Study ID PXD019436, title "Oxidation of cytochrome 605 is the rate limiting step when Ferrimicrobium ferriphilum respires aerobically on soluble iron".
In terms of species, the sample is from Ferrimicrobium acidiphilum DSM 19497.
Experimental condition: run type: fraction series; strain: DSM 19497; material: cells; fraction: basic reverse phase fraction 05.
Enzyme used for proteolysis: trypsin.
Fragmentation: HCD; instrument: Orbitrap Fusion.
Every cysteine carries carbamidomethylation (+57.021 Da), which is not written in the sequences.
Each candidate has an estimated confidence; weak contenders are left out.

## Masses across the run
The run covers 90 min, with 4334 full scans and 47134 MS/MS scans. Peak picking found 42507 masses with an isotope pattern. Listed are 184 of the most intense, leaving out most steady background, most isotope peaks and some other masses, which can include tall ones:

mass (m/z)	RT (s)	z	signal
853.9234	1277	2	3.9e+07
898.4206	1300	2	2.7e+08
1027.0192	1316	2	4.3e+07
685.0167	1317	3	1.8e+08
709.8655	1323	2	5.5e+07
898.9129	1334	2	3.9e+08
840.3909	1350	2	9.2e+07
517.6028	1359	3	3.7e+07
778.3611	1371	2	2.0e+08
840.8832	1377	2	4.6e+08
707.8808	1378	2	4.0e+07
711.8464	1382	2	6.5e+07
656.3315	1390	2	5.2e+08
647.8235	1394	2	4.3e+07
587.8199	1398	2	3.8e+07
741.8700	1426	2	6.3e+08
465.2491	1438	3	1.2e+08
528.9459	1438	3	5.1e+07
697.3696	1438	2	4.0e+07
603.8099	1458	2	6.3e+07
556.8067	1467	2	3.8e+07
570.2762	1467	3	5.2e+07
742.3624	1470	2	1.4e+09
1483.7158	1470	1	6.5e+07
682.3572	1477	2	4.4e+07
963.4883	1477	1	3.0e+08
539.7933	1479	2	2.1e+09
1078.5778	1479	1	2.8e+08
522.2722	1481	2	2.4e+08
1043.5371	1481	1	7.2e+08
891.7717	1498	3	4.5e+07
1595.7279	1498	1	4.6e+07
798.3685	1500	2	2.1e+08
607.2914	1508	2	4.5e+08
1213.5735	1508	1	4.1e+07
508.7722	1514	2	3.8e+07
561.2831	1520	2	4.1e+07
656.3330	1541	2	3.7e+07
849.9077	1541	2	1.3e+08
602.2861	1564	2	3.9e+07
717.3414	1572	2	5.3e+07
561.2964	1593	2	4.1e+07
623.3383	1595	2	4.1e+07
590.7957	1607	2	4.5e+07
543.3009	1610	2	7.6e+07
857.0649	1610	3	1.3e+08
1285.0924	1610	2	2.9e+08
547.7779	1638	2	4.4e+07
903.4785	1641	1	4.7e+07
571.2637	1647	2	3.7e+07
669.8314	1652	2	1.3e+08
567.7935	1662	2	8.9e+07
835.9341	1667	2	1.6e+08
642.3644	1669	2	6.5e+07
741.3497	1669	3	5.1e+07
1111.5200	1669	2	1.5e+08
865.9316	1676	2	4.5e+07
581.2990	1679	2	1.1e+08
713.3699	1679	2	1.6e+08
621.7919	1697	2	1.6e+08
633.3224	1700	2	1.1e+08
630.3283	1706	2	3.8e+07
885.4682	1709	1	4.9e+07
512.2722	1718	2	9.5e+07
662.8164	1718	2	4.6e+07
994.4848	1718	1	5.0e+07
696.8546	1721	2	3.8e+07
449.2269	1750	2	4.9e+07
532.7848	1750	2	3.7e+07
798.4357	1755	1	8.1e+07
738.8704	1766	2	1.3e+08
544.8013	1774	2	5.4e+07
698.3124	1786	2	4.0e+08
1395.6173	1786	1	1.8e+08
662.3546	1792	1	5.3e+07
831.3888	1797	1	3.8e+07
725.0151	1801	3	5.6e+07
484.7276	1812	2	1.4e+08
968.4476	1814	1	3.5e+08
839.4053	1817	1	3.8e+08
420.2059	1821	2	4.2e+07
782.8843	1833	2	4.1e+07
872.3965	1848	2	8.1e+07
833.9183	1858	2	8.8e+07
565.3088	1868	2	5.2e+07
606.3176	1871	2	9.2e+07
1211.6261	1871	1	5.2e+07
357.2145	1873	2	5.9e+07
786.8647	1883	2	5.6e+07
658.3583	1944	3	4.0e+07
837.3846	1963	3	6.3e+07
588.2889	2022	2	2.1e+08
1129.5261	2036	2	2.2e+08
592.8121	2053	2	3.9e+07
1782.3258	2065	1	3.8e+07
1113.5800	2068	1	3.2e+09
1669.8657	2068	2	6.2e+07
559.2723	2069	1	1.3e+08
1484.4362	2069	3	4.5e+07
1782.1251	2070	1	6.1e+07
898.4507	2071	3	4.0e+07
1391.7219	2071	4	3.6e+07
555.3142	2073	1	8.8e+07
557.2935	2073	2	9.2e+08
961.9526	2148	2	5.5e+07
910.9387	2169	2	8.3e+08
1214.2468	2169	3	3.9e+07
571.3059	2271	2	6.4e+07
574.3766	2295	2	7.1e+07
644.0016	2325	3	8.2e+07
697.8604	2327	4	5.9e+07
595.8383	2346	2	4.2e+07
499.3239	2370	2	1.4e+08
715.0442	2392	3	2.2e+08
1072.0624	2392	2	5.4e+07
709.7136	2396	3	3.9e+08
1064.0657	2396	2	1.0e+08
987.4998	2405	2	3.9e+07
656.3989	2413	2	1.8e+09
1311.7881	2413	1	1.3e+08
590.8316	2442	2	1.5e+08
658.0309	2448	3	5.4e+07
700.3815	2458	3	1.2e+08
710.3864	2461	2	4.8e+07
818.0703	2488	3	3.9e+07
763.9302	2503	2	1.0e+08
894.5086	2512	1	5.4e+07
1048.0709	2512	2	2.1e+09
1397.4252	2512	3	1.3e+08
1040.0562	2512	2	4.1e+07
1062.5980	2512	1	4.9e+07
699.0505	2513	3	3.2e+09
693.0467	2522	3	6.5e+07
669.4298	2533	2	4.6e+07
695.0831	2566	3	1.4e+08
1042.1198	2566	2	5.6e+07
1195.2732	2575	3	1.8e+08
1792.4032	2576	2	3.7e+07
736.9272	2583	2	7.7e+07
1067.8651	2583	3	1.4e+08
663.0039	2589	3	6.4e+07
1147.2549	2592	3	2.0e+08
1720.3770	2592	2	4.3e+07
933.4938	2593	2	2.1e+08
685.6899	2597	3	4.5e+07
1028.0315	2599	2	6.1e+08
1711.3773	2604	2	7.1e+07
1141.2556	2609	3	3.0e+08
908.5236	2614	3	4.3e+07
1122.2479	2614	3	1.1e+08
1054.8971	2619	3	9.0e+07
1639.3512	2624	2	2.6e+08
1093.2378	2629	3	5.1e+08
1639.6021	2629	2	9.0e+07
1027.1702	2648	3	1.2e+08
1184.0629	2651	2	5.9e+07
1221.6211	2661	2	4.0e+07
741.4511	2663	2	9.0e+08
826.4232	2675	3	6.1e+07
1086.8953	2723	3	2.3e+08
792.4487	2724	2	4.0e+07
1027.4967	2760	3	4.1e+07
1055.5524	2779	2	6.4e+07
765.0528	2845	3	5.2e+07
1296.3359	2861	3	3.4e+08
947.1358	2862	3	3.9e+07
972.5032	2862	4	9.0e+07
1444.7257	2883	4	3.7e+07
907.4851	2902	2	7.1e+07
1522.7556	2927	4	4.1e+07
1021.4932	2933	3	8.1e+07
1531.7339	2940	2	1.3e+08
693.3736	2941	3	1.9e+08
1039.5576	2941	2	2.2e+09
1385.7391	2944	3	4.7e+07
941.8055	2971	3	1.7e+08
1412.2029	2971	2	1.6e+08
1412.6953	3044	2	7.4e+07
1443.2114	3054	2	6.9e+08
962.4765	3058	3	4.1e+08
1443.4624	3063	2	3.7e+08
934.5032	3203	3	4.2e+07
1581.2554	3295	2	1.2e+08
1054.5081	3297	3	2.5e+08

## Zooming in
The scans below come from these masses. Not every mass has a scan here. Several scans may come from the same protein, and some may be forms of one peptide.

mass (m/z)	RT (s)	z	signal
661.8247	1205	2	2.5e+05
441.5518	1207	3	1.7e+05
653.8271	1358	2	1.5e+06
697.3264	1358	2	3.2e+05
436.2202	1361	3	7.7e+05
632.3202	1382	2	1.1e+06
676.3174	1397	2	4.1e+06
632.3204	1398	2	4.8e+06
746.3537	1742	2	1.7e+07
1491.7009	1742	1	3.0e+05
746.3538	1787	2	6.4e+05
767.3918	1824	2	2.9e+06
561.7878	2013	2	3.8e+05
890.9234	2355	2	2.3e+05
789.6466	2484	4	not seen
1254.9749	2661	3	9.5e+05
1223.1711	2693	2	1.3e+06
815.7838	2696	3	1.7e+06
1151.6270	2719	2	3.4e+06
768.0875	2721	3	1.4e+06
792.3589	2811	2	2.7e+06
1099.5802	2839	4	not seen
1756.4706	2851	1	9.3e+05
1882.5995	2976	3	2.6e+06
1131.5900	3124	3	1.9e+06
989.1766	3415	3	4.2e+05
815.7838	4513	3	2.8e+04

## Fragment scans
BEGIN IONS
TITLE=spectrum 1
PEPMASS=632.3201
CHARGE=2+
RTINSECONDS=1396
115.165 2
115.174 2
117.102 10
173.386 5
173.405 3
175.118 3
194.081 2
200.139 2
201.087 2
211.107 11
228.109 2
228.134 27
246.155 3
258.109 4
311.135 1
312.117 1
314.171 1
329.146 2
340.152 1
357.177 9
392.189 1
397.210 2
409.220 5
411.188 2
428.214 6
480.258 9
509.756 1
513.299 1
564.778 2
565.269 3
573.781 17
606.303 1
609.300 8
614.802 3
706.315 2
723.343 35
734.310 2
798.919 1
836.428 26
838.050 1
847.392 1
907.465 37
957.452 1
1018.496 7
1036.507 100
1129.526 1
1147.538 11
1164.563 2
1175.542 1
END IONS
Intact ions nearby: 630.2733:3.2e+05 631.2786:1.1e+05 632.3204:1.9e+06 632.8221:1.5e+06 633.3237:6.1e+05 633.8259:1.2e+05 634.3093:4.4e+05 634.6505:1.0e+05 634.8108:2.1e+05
Candidate sequences:
#1 VQQ(+0.98)AINEAYAR: secure
Protein: NADH-quinone oxidoreductase subunit 1 (nqo1, A0A0D8FWY3)
Peak annotations:
175.118,y1
200.139,a2
201.087,Q(+0.98)A internal
211.107,b2-NH3
228.134,b2
246.155,y2
258.109,QQ(+0.98) internal
314.171,Q(+0.98)AI internal
329.146,QQ(+0.98)A internal
340.152,b3-NH3
357.177,b3
392.189,y3-NH3
409.220,y3
411.188,b4-NH3
428.214,b4
480.258,y4
509.756,y9-H2O^2
573.781,y10-H2O^2
609.300,y5
706.315,y6-NH3
723.343,y6
836.428,y7
907.465,y8
1036.507,y9
1147.538,y10-NH3
1164.563,y10

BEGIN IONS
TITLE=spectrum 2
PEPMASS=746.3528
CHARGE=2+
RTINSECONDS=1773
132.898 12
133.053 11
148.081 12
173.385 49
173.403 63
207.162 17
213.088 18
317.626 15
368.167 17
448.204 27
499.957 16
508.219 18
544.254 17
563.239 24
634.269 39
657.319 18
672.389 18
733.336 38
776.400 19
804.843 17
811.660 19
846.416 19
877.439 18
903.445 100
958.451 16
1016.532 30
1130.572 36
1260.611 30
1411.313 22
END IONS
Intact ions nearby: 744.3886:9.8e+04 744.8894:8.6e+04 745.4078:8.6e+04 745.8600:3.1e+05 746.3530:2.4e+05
Candidate sequences:
#1 MTENLGIVADDDAK: secure
Protein: Putative short-chain type dehydrogenase/reductase (FEAC_14920, A0A0D8FTW6)
Peak annotations:
448.204,y4
563.239,y5
634.269,y6
733.336,y7
846.416,y8
903.445,y9
1016.532,y10
1130.572,y11

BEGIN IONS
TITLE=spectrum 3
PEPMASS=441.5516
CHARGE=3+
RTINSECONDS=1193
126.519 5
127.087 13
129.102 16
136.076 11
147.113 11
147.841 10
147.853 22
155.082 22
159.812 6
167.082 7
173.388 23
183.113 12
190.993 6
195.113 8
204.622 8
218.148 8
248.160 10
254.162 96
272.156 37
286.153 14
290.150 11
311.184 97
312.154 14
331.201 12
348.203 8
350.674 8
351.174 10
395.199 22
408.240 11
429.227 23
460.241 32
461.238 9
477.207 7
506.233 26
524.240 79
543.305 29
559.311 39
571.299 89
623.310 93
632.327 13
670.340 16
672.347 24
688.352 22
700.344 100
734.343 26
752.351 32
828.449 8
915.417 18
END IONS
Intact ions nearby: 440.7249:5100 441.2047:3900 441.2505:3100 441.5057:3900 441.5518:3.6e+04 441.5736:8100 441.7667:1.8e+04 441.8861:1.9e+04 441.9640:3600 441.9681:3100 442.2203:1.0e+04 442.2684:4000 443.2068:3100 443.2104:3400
Candidate sequences:
#1 RPGPYEVEM(+15.99)TK: secure
Protein: NADH-quinone oxidoreductase subunit 1 (nqo1, A0A0D8FWY3)
Peak annotations:
127.087,PG-CO internal
129.102,y1-H2O
136.076,imm(Y)
147.113,y1
155.082,PG internal
204.622,b4^2
248.160,y2
254.162,b2
286.153,b5^2
311.184,b3
312.154,y5^2
331.201,y3-CH4SO
350.674,b6^2
395.199,y3
408.240,b4
460.241,y4-CH4SO
506.233,y4-H2O
524.240,y4
543.305,a5
559.311,y5-CH4SO
571.299,b5
623.310,y5
672.347,a6
688.352,y6-CH4SO
700.344,b6
734.343,y6-H2O
752.351,y6
915.417,y7

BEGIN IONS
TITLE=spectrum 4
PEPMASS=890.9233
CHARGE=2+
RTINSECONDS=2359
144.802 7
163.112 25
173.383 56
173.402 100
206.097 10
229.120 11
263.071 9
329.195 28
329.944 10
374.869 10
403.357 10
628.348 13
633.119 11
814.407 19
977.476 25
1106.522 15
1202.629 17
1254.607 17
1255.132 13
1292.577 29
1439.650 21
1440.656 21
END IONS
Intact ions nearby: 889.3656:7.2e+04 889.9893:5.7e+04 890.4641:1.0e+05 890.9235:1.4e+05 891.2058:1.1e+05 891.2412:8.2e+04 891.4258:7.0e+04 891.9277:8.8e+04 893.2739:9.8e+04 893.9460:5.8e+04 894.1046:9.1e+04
Candidate sequences:
#1 DLIFGQ(+0.98)EYGQ(+0.98)GLEPGR: probable
Protein: NADH-quinone oxidoreductase subunit 1 (nqo1, A0A0D8FWY3)
Peak annotations:
229.120,b2
329.195,y3
628.348,y6
814.407,y8
977.476,y9
1106.522,y10
1292.577,y12
1439.650,y13
1440.656,y13 isotope

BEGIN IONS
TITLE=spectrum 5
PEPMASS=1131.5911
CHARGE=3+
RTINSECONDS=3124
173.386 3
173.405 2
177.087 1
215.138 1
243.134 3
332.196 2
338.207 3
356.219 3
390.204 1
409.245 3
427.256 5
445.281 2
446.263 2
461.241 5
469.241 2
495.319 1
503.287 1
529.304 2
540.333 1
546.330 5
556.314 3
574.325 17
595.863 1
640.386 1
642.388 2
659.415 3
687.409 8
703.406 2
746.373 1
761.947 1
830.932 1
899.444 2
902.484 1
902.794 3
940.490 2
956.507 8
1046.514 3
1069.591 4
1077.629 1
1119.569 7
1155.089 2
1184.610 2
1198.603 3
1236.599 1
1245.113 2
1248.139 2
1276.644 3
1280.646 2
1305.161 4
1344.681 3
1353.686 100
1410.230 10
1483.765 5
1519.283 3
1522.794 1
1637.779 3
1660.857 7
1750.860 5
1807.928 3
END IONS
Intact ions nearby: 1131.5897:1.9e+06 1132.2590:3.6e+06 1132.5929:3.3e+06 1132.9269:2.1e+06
Candidate sequences:
#1 ELLAFIPGGVSAPWFFPEHLDIPLGQDEVAK: secure
Protein: NADH-quinone oxidoreductase subunit 1 (nqo1, A0A0D8FWY3)
Peak annotations:
215.138,a2
243.134,b2
332.196,LAF internal
338.207,b3-H2O
356.219,b3
409.245,b4-H2O
427.256,b4
445.281,LLAF internal
446.263,y4
469.241,PGGVSA internal
546.330,a5
556.314,b5-H2O
574.325,b5
659.415,a6
687.409,b6
746.373,y7
830.932,y15^2
956.507,y9
1069.591,y10
1119.569,y19^2
1155.089,y20^2
1184.610,y11
1198.603,y21^2
1248.139,y22^2
1276.644,y23^2
1305.161,y24^2
1344.681,y25-H2O^2
1353.686,y25^2
1410.230,y26^2
1483.765,y27^2
1519.283,y28^2
1660.857,y15
1807.928,y16

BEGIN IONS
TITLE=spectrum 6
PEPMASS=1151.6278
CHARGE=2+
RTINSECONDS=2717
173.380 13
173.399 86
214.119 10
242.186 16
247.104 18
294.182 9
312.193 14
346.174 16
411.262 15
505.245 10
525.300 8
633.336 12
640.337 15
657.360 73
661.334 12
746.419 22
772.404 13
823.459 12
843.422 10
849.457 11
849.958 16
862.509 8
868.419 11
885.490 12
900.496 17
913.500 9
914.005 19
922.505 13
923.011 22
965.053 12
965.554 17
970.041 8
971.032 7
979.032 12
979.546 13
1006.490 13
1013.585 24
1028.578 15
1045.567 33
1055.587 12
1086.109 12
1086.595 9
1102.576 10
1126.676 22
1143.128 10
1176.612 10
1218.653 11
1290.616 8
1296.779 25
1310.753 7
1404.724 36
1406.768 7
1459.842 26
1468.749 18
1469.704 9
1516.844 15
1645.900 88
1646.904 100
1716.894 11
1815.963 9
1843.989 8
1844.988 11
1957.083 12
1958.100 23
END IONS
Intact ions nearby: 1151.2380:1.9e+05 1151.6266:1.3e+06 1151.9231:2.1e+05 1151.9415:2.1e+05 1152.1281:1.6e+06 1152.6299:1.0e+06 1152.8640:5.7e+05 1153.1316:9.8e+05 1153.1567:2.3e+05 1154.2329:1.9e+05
Candidate sequences:
#1 IKPPYFPAVIGLYGEPTIVNN: secure
Protein: NADH-quinone oxidoreductase subunit 1 (nqo1, A0A0D8FWY3)
Peak annotations:
214.119,VN internal
242.186,b2
247.104,y2
294.182,PTI-H2O internal
312.193,PTI internal
346.174,y3
411.262,PTIV internal
505.245,PPYF internal
525.300,PTIVN internal
640.337,y6-NH3
657.360,y6
746.419,b6
823.459,b15^2
843.422,y8
913.500,b17-H2O^2
914.005,b17-NH3^2
922.505,b17^2
923.011,b17^2 isotope
970.041,b18-H2O^2
979.032,b18^2
1006.490,y9
1013.585,b9
1028.578,b19^2
1126.676,b10
1143.128,precursor-NH3^2
1176.612,y11
1296.779,b12
1459.842,b13
1516.844,b14
1645.900,b15
1646.904,b15 isotope
1843.989,b17
1844.988,b17 isotope
1957.083,b18
1958.100,b18 isotope

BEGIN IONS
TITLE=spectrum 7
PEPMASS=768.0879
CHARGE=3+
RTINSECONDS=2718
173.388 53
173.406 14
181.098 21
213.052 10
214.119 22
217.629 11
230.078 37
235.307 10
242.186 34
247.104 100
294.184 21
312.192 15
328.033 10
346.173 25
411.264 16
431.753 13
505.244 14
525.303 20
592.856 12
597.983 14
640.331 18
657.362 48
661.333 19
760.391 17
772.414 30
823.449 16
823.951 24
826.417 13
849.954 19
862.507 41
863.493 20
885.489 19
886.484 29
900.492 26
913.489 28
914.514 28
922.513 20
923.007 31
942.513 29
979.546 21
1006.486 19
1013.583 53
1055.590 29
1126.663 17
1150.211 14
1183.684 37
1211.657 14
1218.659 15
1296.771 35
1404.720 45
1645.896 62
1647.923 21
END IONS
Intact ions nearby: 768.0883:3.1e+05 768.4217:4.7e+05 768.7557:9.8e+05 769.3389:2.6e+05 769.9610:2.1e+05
The same neutral mass as scan 6, in a different charge state and at about the same time. The peaks in common include that scan's b12, b15, b15^2, b17^2, y2, y3, y6 and y9.
Candidate sequences:
#1 IKPPYFPAVIGLYGEPTIVNN: secure
Protein: NADH-quinone oxidoreductase subunit 1 (nqo1, A0A0D8FWY3)
Peak annotations:
214.119,VN internal
230.078,y2-NH3
242.186,b2
247.104,y2
294.184,PTI-H2O internal
312.192,PTI internal
346.173,y3
505.244,PPYF internal
525.303,PTIVN internal
640.331,y6-NH3
657.362,y6
823.449,b15^2
823.951,b15^2 isotope
913.489,b17-H2O^2
914.514,b8
922.513,b17^2
923.007,b17^2 isotope
1006.486,y9
1013.583,b9
1126.663,b10
1183.684,b11
1296.771,b12
1645.896,b15

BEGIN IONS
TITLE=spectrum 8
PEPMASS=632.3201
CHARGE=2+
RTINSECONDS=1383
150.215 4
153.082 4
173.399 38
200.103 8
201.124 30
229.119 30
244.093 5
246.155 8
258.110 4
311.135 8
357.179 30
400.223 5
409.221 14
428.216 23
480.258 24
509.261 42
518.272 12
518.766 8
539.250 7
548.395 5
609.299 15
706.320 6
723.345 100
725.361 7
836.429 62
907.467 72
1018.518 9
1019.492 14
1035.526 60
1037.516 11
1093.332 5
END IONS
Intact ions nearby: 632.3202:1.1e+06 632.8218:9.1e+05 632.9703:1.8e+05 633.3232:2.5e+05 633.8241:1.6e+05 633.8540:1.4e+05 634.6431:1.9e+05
The same precursor as scan 1 and at about the same time. A modification may sit on another residue here, which would move the fragments between the two sites. Recurring here: that scan's b4, y2, y3, y4, y5, y6, y7 and y8.
Candidate sequences:
#1 VQ(+0.98)QAINEAYAR: secure
Protein: NADH-quinone oxidoreductase subunit 1 (nqo1, A0A0D8FWY3)
Peak annotations:
200.103,QA internal
201.124,a2
229.119,b2
244.093,NE internal
246.155,y2
258.110,Q(+0.98)Q internal
357.179,b3
400.223,a4
409.221,y3
428.216,b4
480.258,y4
509.261,y9-H2O^2
518.272,y9^2
609.299,y5
706.320,y6-NH3
723.345,y6
836.429,y7
907.467,y8
1035.526,y9

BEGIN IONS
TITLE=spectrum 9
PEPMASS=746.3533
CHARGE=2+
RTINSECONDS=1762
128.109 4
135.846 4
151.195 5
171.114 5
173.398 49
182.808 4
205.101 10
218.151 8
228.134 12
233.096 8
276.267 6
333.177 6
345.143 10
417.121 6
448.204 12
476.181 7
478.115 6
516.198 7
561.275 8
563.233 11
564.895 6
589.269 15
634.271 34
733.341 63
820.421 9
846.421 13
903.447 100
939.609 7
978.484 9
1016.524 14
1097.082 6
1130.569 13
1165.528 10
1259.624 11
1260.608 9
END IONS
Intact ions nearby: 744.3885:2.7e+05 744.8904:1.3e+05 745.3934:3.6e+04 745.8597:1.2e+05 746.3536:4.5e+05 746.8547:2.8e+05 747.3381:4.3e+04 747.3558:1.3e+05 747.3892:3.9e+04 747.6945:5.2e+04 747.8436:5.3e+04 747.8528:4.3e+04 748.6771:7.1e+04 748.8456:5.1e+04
Same precursor as scan 2 and at about the same time. Shared peaks include scan 2's y4, y5, y6, y7, y8, y9, y10 and y11.
Candidate sequences:
#1 MTENLGIVADDDAK: secure
Protein: Putative short-chain type dehydrogenase/reductase (FEAC_14920, A0A0D8FTW6)
Peak annotations:
171.114,LG internal
205.101,a2
218.151,y2
228.134,NL internal
233.096,b2
333.177,y3
345.143,TEN internal
448.204,y4
476.181,b4
561.275,a5
563.233,y5
589.269,b5
634.271,y6
733.341,y7
846.421,y8
903.447,y9
1016.524,y10
1130.569,y11
1259.624,y12

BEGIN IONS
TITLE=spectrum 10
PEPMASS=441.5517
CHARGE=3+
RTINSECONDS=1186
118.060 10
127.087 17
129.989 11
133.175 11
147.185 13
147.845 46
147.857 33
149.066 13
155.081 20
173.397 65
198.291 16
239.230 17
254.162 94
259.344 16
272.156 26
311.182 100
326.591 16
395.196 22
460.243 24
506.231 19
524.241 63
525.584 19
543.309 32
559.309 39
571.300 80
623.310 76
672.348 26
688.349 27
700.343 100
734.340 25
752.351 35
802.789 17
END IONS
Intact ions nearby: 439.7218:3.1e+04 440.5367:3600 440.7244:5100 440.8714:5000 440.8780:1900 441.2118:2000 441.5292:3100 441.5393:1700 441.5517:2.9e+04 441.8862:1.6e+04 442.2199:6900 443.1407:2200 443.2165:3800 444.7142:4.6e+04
Same precursor as scan 3 and at about the same time. Recurring here: scan 3's b2, b3, b5, b6, y3, y4, y5 and y6.
Candidate sequences:
#1 RPGPYEVEM(+15.99)TK: secure
Protein: NADH-quinone oxidoreductase subunit 1 (nqo1, A0A0D8FWY3)
Peak annotations:
127.087,PG-CO internal
155.081,PG internal
254.162,b2
311.182,b3
395.196,y3
460.243,y4-CH4SO
506.231,y4-H2O
524.241,y4
543.309,a5
559.309,y5-CH4SO
571.300,b5
623.310,y5
672.348,a6
688.349,y6-CH4SO
700.343,b6
734.340,y6-H2O
752.351,y6

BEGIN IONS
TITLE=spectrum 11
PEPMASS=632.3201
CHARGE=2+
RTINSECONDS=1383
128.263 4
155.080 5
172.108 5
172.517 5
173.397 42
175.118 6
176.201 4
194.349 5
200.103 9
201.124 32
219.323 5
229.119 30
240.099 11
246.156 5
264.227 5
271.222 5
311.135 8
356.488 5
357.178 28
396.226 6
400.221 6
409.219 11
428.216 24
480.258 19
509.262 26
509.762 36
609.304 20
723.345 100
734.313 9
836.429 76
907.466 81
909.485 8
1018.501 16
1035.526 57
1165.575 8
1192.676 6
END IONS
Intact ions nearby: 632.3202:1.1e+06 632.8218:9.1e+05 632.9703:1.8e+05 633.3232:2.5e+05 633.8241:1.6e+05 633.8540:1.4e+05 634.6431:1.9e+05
Same precursor as scan 1 and at about the same time. A modification may sit on another residue here, which would move the fragments between the two sites. Shared peaks include scan 1's y1, y2, y3, y4, y5, y6, y7 and y8.
Candidate sequences:
#1 VQ(+0.98)QAINEAYAR: secure
Protein: NADH-quinone oxidoreductase subunit 1 (nqo1, A0A0D8FWY3)
Peak annotations:
172.108,QA-CO internal
175.118,y1
200.103,QA internal
201.124,a2
229.119,b2
246.156,y2
357.178,b3
400.221,a4
409.219,y3
428.216,b4
480.258,y4
509.262,y9-H2O^2
609.304,y5
723.345,y6
836.429,y7
907.466,y8
1035.526,y9

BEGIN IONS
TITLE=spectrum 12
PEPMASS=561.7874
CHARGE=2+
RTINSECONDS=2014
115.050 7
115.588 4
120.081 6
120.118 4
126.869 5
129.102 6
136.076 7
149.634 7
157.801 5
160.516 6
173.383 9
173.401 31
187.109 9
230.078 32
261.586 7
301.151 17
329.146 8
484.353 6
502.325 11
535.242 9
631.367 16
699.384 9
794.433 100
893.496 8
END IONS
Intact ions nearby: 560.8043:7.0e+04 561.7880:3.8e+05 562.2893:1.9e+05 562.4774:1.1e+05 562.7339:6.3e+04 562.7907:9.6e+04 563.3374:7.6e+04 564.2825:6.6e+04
Candidate sequences: none found

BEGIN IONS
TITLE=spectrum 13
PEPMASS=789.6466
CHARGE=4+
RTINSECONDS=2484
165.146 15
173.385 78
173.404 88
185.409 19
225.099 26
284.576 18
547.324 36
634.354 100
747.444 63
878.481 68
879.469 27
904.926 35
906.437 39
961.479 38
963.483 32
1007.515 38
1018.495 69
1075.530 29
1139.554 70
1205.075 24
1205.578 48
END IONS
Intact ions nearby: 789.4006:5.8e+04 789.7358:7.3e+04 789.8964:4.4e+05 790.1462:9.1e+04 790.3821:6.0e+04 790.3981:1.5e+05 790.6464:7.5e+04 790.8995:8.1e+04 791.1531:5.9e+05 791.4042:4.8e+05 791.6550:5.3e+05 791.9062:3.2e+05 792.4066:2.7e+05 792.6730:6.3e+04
Candidate sequences:
#1 SHPGVTATMFETLANHNINIEMISTSAIR: probable
Protein: Aspartokinase (ask, A0A0D8FUD5)
Peak annotations:
225.099,b2
547.324,y5
634.354,y6
747.444,y7
878.481,y8
904.926,b17^2
961.479,b18^2
1007.515,y9
1018.495,b19^2
1139.554,b21^2
1205.075,b22^2
1205.578,b22^2 isotope

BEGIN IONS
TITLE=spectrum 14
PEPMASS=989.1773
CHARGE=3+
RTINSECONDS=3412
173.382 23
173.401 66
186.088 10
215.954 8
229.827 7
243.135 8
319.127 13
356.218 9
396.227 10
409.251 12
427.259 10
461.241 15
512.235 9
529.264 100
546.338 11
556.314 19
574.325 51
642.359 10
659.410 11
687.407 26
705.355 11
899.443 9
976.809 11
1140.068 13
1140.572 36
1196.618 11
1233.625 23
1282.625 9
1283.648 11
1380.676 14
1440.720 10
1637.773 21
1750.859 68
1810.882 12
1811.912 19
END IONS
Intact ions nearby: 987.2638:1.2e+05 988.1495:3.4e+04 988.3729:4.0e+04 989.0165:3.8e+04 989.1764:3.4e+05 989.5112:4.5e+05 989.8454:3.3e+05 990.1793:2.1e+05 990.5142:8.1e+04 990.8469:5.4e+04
Compared with scan 5, this peptide measures about 427.24 Da lighter. Shared peaks include that scan's b2, b3, b4, b5 and b6. Shifted by that mass, divided by the ion's charge: scan 5's y7 to 319.127 (y3 here), y9 to 529.264 (y5 here), y15 to 1233.625 (y11 here), y16 to 1380.676 (y12 here), y25^2 to 1140.068 (y21^2 here).
Candidate sequences:
#1 ELLAFIPGGVSAPWFFPEHLDIPLGQD: probable
Protein: NADH-quinone oxidoreductase subunit 1 (nqo1, A0A0D8FWY3)
Peak annotations:
186.088,GQ internal
243.135,b2
319.127,y3
356.218,b3
396.227,PLGQ internal
409.251,b4-H2O
427.259,b4
512.235,y5-NH3
529.264,y5
556.314,b5-H2O
574.325,b5
687.407,b6
705.355,PEHLDI internal
1140.068,y21^2
1196.618,y22^2
1233.625,y11
1380.676,y12
1810.882,y15

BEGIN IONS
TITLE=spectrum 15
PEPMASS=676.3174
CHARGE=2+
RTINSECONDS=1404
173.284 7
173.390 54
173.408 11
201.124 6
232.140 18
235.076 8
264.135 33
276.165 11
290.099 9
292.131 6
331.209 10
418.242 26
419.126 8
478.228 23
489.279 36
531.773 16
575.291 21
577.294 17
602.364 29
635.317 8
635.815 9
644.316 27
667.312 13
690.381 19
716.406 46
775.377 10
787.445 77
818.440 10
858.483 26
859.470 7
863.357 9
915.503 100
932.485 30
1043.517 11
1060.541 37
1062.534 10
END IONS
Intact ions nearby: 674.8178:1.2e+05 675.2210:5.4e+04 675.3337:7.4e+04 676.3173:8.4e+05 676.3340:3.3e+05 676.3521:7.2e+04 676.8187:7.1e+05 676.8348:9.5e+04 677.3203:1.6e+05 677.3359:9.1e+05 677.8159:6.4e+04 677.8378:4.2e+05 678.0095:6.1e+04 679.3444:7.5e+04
Candidate sequences:
#1 SDSM(+15.99)GAANLASVGR: secure
Protein: RDD family protein (FEAC_29600, A0A0D8FQS1)
Peak annotations:
232.140,y2
235.076,SM(+15.99) internal
290.099,b3
331.209,y3
418.242,y4
419.126,b4-H2O
489.279,y5
531.773,y11^2
575.291,y12^2
602.364,y6
644.316,precursor-CH4SO^2
667.312,precursor-H2O^2
716.406,y7
787.445,y8
858.483,y9
863.357,b9
915.503,y10
1062.534,y11

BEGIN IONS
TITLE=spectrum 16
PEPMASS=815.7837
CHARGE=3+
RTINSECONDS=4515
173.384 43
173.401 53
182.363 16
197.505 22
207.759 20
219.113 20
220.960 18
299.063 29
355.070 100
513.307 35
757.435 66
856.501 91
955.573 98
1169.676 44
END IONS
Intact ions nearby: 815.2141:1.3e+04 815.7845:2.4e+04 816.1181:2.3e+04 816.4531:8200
Candidate sequences:
#1 IINTAIDTYGTLDVVVNNAGILR: uncertain
Protein: Putative short-chain type dehydrogenase/reductase (FEAC_14920, A0A0D8FTW6), if the peptide is right
Peak annotations:
513.307,b5
757.435,y7
856.501,y8
955.573,y9
1169.676,y11

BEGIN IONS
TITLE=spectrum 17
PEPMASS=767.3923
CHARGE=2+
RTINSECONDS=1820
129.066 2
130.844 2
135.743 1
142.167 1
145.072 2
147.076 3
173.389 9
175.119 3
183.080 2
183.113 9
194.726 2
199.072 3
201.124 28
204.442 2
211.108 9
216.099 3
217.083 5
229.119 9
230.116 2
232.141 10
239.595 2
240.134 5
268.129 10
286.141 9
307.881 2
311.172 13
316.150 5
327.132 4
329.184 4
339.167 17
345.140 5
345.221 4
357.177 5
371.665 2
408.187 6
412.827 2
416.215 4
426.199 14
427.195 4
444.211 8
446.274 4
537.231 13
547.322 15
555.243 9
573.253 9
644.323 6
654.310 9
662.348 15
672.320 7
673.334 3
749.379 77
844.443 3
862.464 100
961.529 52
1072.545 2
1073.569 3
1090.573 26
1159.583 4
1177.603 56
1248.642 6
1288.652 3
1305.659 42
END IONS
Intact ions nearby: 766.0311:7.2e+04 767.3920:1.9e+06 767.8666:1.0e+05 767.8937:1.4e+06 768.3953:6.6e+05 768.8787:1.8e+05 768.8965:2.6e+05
Candidate sequences:
#1 Q(+0.98)VGASEVISDTTIGR: secure
Protein: Aspartokinase (ask, A0A0D8FUD5)
Peak annotations:
129.066,GA internal
175.119,y1
199.072,SE-H2O internal
201.124,a2
211.108,b2-H2O
216.099,GAS internal
217.083,SE internal
229.119,b2
232.141,y2
268.129,b3-H2O
286.141,b3
316.150,SEV internal
329.184,a4
339.167,b4-H2O
345.140,GASE internal
345.221,y3
357.177,b4
416.215,a5
426.199,b5-H2O
444.211,b5
446.274,y4
547.322,y5
555.243,b6-H2O
573.253,b6
644.323,a7
654.310,b7-H2O
662.348,y6
672.320,b7
749.379,y7
844.443,y8-H2O
862.464,y8
961.529,y9
1090.573,y10
1177.603,y11
1248.642,y12
1288.652,y13-NH3
1305.659,y13

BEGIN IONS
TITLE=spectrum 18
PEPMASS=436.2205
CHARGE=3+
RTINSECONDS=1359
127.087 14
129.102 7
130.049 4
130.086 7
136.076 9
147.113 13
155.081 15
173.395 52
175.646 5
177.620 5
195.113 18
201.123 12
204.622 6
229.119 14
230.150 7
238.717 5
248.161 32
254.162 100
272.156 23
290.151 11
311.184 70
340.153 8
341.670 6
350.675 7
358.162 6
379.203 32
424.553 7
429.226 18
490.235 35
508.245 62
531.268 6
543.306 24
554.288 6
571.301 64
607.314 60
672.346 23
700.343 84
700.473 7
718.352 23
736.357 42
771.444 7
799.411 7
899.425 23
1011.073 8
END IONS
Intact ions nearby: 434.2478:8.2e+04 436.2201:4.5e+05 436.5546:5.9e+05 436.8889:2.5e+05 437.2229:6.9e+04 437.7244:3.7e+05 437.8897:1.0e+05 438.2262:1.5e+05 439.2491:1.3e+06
Relative to scan 3, the neutral mass is about 15.99 Da lighter. Shared peaks include that scan's b2, b3, b4^2, b5, b6, b6^2, y1 and y2. Moved by the same mass: that scan's y3 to 379.203, y4 to 508.245, y5 to 607.314, y6 to 736.357, y7 to 899.425.
Candidate sequences:
#1 RPGPYEVEMTK: secure
Protein: NADH-quinone oxidoreductase subunit 1 (nqo1, A0A0D8FWY3)
Peak annotations:
127.087,PG-CO internal
129.102,y1-H2O
130.086,y1-NH3
136.076,imm(Y)
147.113,y1
155.081,PG internal
201.123,EV-CO internal
204.622,b4^2
229.119,EV internal
230.150,y2-H2O
248.161,y2
254.162,b2
311.184,b3
340.153,EVE-H2O internal
341.670,b6-H2O^2
350.675,b6^2
358.162,EVE internal
379.203,y3
490.235,y4-H2O
508.245,y4
543.306,a5
571.301,b5
607.314,y5
672.346,a6
700.343,b6
718.352,y6-H2O
736.357,y6
799.411,b7
899.425,y7

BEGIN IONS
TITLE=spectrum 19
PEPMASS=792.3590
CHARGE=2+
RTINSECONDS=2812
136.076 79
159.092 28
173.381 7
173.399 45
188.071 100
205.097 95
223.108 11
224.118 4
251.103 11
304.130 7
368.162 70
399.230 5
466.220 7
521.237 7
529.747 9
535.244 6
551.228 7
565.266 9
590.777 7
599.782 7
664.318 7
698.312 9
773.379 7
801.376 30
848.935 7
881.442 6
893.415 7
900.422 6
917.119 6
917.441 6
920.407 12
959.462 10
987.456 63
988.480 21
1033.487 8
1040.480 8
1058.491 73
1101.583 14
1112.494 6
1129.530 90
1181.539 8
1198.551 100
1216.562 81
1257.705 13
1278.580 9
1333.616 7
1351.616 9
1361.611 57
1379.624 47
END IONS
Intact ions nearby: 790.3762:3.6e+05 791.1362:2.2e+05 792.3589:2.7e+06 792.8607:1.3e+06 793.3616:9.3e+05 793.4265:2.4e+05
Candidate sequences:
#1 GTFNMIHWAASYW: secure
Protein: Putative short-chain type dehydrogenase/reductase (FEAC_14920, A0A0D8FTW6)
Peak annotations:
136.076,imm(Y)
159.092,imm(W)
205.097,y1
223.108,SY-CO internal
251.103,SY internal
368.162,y2
466.220,HWAA internal
521.237,b9-NH3^2
529.747,b9^2
551.228,b5
565.266,b10^2
599.782,b11-H2O^2
664.318,b6
773.379,a7
801.376,b7
920.407,y7
959.462,a8
987.456,b8
1033.487,y8
1040.480,b9-H2O
1058.491,b9
1112.494,b10-NH3
1129.530,b10
1198.551,b11-H2O
1216.562,b11
1278.580,y10
1361.611,b12-H2O
1379.624,b12

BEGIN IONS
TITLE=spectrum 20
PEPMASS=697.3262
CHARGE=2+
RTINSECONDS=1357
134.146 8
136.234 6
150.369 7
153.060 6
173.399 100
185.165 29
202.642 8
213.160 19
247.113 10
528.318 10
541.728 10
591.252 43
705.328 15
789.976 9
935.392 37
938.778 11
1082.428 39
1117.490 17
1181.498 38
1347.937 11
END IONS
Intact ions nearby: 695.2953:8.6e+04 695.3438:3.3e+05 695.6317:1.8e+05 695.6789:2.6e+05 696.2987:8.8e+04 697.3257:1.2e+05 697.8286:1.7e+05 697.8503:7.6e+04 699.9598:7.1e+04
Candidate sequences:
#1 VIVM(+15.99)DDSSCPVR: probable
Protein: NADH-quinone oxidoreductase subunit 1 (nqo1, A0A0D8FWY3)
Peak annotations:
185.165,a2
213.160,b2
247.113,VM(+15.99) internal
591.252,y10^2
935.392,y8
1082.428,y9
1181.498,y10

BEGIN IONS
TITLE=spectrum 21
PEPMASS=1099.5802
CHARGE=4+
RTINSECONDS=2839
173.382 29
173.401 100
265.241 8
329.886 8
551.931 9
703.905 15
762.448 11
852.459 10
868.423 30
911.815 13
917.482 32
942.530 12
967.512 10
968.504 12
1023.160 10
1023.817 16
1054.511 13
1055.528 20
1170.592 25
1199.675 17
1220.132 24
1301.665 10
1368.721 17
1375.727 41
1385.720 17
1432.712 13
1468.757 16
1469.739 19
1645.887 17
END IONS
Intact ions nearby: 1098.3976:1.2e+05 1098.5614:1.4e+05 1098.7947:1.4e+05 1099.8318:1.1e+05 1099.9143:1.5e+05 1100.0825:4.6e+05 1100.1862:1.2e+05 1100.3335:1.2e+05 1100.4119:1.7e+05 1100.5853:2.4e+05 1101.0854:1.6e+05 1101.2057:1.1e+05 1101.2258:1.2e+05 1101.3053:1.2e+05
Candidate sequences:
#1 IKPPYFPAVIGLYGEPTIVN(+0.98)NVETVSNLPWIVQHGGEAFK: outside chance
#2 IKPPYFPAVIGLYGEPTIVNNVETVSN(+0.98)LPWIVQHGGEAFK: outside chance
#3 IKPPYFPAVIGLYGEPTIVNN(+0.98)VETVSNLPWIVQHGGEAFK: outside chance
Too few site-determining ions to place the modification firmly.
Protein: NADH-quinone oxidoreductase subunit 1 (nqo1, A0A0D8FWY3), if the peptide is right
Peak annotations (best match):
917.482,y25^3
1170.592,y21^2
1220.132,y22^2
1368.721,y12
1375.727,y25^2
1468.757,y27^2
1645.887,b15

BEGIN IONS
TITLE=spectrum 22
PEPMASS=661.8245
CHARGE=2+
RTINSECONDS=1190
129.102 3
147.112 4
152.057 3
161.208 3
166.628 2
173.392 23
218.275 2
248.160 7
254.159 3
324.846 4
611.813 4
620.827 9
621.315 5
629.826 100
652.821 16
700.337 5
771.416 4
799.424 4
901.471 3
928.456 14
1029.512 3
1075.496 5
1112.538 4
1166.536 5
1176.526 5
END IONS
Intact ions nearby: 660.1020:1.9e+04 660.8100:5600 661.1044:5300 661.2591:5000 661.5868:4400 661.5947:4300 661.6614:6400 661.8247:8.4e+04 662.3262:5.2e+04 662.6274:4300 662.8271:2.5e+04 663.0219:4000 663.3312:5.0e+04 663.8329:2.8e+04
Same neutral mass as scan 3, at another charge and at about the same time. Recurring here: scan 3's b2, b6, y1 and y2.
Candidate sequences:
#1 RPGPYEVEM(+15.99)TK: secure
Protein: NADH-quinone oxidoreductase subunit 1 (nqo1, A0A0D8FWY3)
Peak annotations:
129.102,y1-H2O
147.112,y1
248.160,y2
254.159,b2
629.826,precursor-CH4SO^2
652.821,precursor-H2O^2
700.337,b6
771.416,a7
799.424,b7
928.456,b8
1075.496,b9
1112.538,b10-CH4SO
1166.536,y10
1176.526,b10

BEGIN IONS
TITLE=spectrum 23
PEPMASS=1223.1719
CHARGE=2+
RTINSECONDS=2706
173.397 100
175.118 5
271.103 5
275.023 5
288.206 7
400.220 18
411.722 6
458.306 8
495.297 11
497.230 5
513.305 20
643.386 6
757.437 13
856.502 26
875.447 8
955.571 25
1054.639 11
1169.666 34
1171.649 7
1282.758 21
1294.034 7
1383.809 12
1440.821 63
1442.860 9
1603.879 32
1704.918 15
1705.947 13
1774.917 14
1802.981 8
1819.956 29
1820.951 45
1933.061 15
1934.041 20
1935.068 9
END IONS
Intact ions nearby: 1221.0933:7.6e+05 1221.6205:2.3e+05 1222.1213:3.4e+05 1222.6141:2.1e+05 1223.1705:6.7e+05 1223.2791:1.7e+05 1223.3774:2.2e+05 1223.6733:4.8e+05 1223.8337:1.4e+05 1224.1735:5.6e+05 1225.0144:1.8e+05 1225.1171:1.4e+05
Candidate sequences:
#1 IINTAIDTYGTLDVVVNNAGILR: secure
Protein: Putative short-chain type dehydrogenase/reductase (FEAC_14920, A0A0D8FTW6)
Peak annotations:
175.118,y1
288.206,y2
400.220,INTA internal
458.306,y4
495.297,b5-H2O
513.305,b5
643.386,y6
757.437,y7
856.502,y8
955.571,y9
1054.639,y10
1169.666,y11
1282.758,y12
1383.809,y13
1440.821,y14
1603.879,y15
1704.918,y16
1802.981,b17
1819.956,y17
1820.951,y17 isotope
1933.061,y18

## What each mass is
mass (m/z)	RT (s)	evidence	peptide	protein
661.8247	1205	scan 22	RPGPYEVEM(+15.99)TK	nqo1
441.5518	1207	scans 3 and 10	RPGPYEVEM(+15.99)TK	nqo1
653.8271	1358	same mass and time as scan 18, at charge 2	RPGPYEVEMTK	nqo1
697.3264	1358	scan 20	VIVM(+15.99)DDSSCPVR	nqo1
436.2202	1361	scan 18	RPGPYEVEMTK	nqo1
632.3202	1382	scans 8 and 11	VQ(+0.98)QAINEAYAR	nqo1
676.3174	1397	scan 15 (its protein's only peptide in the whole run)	SDSM(+15.99)GAANLASVGR	RDD family protein (A0A0D8FQS1) (rests on one peptide)
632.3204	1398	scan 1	VQQ(+0.98)AINEAYAR	nqo1
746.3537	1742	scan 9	MTENLGIVADDDAK	Putative short-chain type dehydrogenase/reductase (A0A0D8FTW6)
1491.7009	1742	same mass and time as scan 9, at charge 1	MTENLGIVADDDAK	Putative short-chain type dehydrogenase/reductase (A0A0D8FTW6)
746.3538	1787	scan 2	MTENLGIVADDDAK	Putative short-chain type dehydrogenase/reductase (A0A0D8FTW6)
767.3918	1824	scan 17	Q(+0.98)VGASEVISDTTIGR	ask
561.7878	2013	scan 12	unassigned	-
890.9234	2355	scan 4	DLIFGQ(+0.98)EYGQ(+0.98)GLEPGR	nqo1
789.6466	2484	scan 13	SHPGVTATMFETLANHNINIEMISTSAIR	ask
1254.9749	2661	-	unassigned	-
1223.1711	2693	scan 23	IINTAIDTYGTLDVVVNNAGILR	Putative short-chain type dehydrogenase/reductase (A0A0D8FTW6)
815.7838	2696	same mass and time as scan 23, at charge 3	IINTAIDTYGTLDVVVNNAGILR	Putative short-chain type dehydrogenase/reductase (A0A0D8FTW6)
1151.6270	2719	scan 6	IKPPYFPAVIGLYGEPTIVNN	nqo1
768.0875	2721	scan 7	IKPPYFPAVIGLYGEPTIVNN	nqo1
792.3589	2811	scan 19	GTFNMIHWAASYW	Putative short-chain type dehydrogenase/reductase (A0A0D8FTW6)
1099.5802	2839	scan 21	IKPPYFPAVIGLYGEPTIVN(+0.98)NVETVSNLPWIVQHGGEAFK (only a guess)	nqo1, if the peptide is right
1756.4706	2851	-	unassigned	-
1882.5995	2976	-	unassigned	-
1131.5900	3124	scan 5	ELLAFIPGGVSAPWFFPEHLDIPLGQDEVAK	nqo1
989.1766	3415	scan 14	ELLAFIPGGVSAPWFFPEHLDIPLGQD	nqo1
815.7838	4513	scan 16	IINTAIDTYGTLDVVVNNAGILR (uncertain)	Putative short-chain type dehydrogenase/reductase (A0A0D8FTW6), if the peptide is right

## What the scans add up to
- Scans 1, 3, 4, 5, 6, 7, 8, 10, 11, 14, 18, 20 and 22: 7 peptides of NADH-quinone oxidoreductase subunit 1 (nqo1, A0A0D8FWY3). These scans cover residues 132-142, 188-208, 248-258, 263-309 and 319-330 of its 431 residues. Scan 21 may belong here too.
- Scans 2, 9, 19 and 23: 3 peptides of Putative short-chain type dehydrogenase/reductase (FEAC_14920, A0A0D8FTW6). These scans cover residues 83-105, 127-139 and 207-220 of its 304 residues. Scan 16 may belong here too.
- Scans 13 and 17: 2 peptides of Aspartokinase (ask, A0A0D8FUD5). These scans cover residues 315-329 and 339-367 of its 390 residues.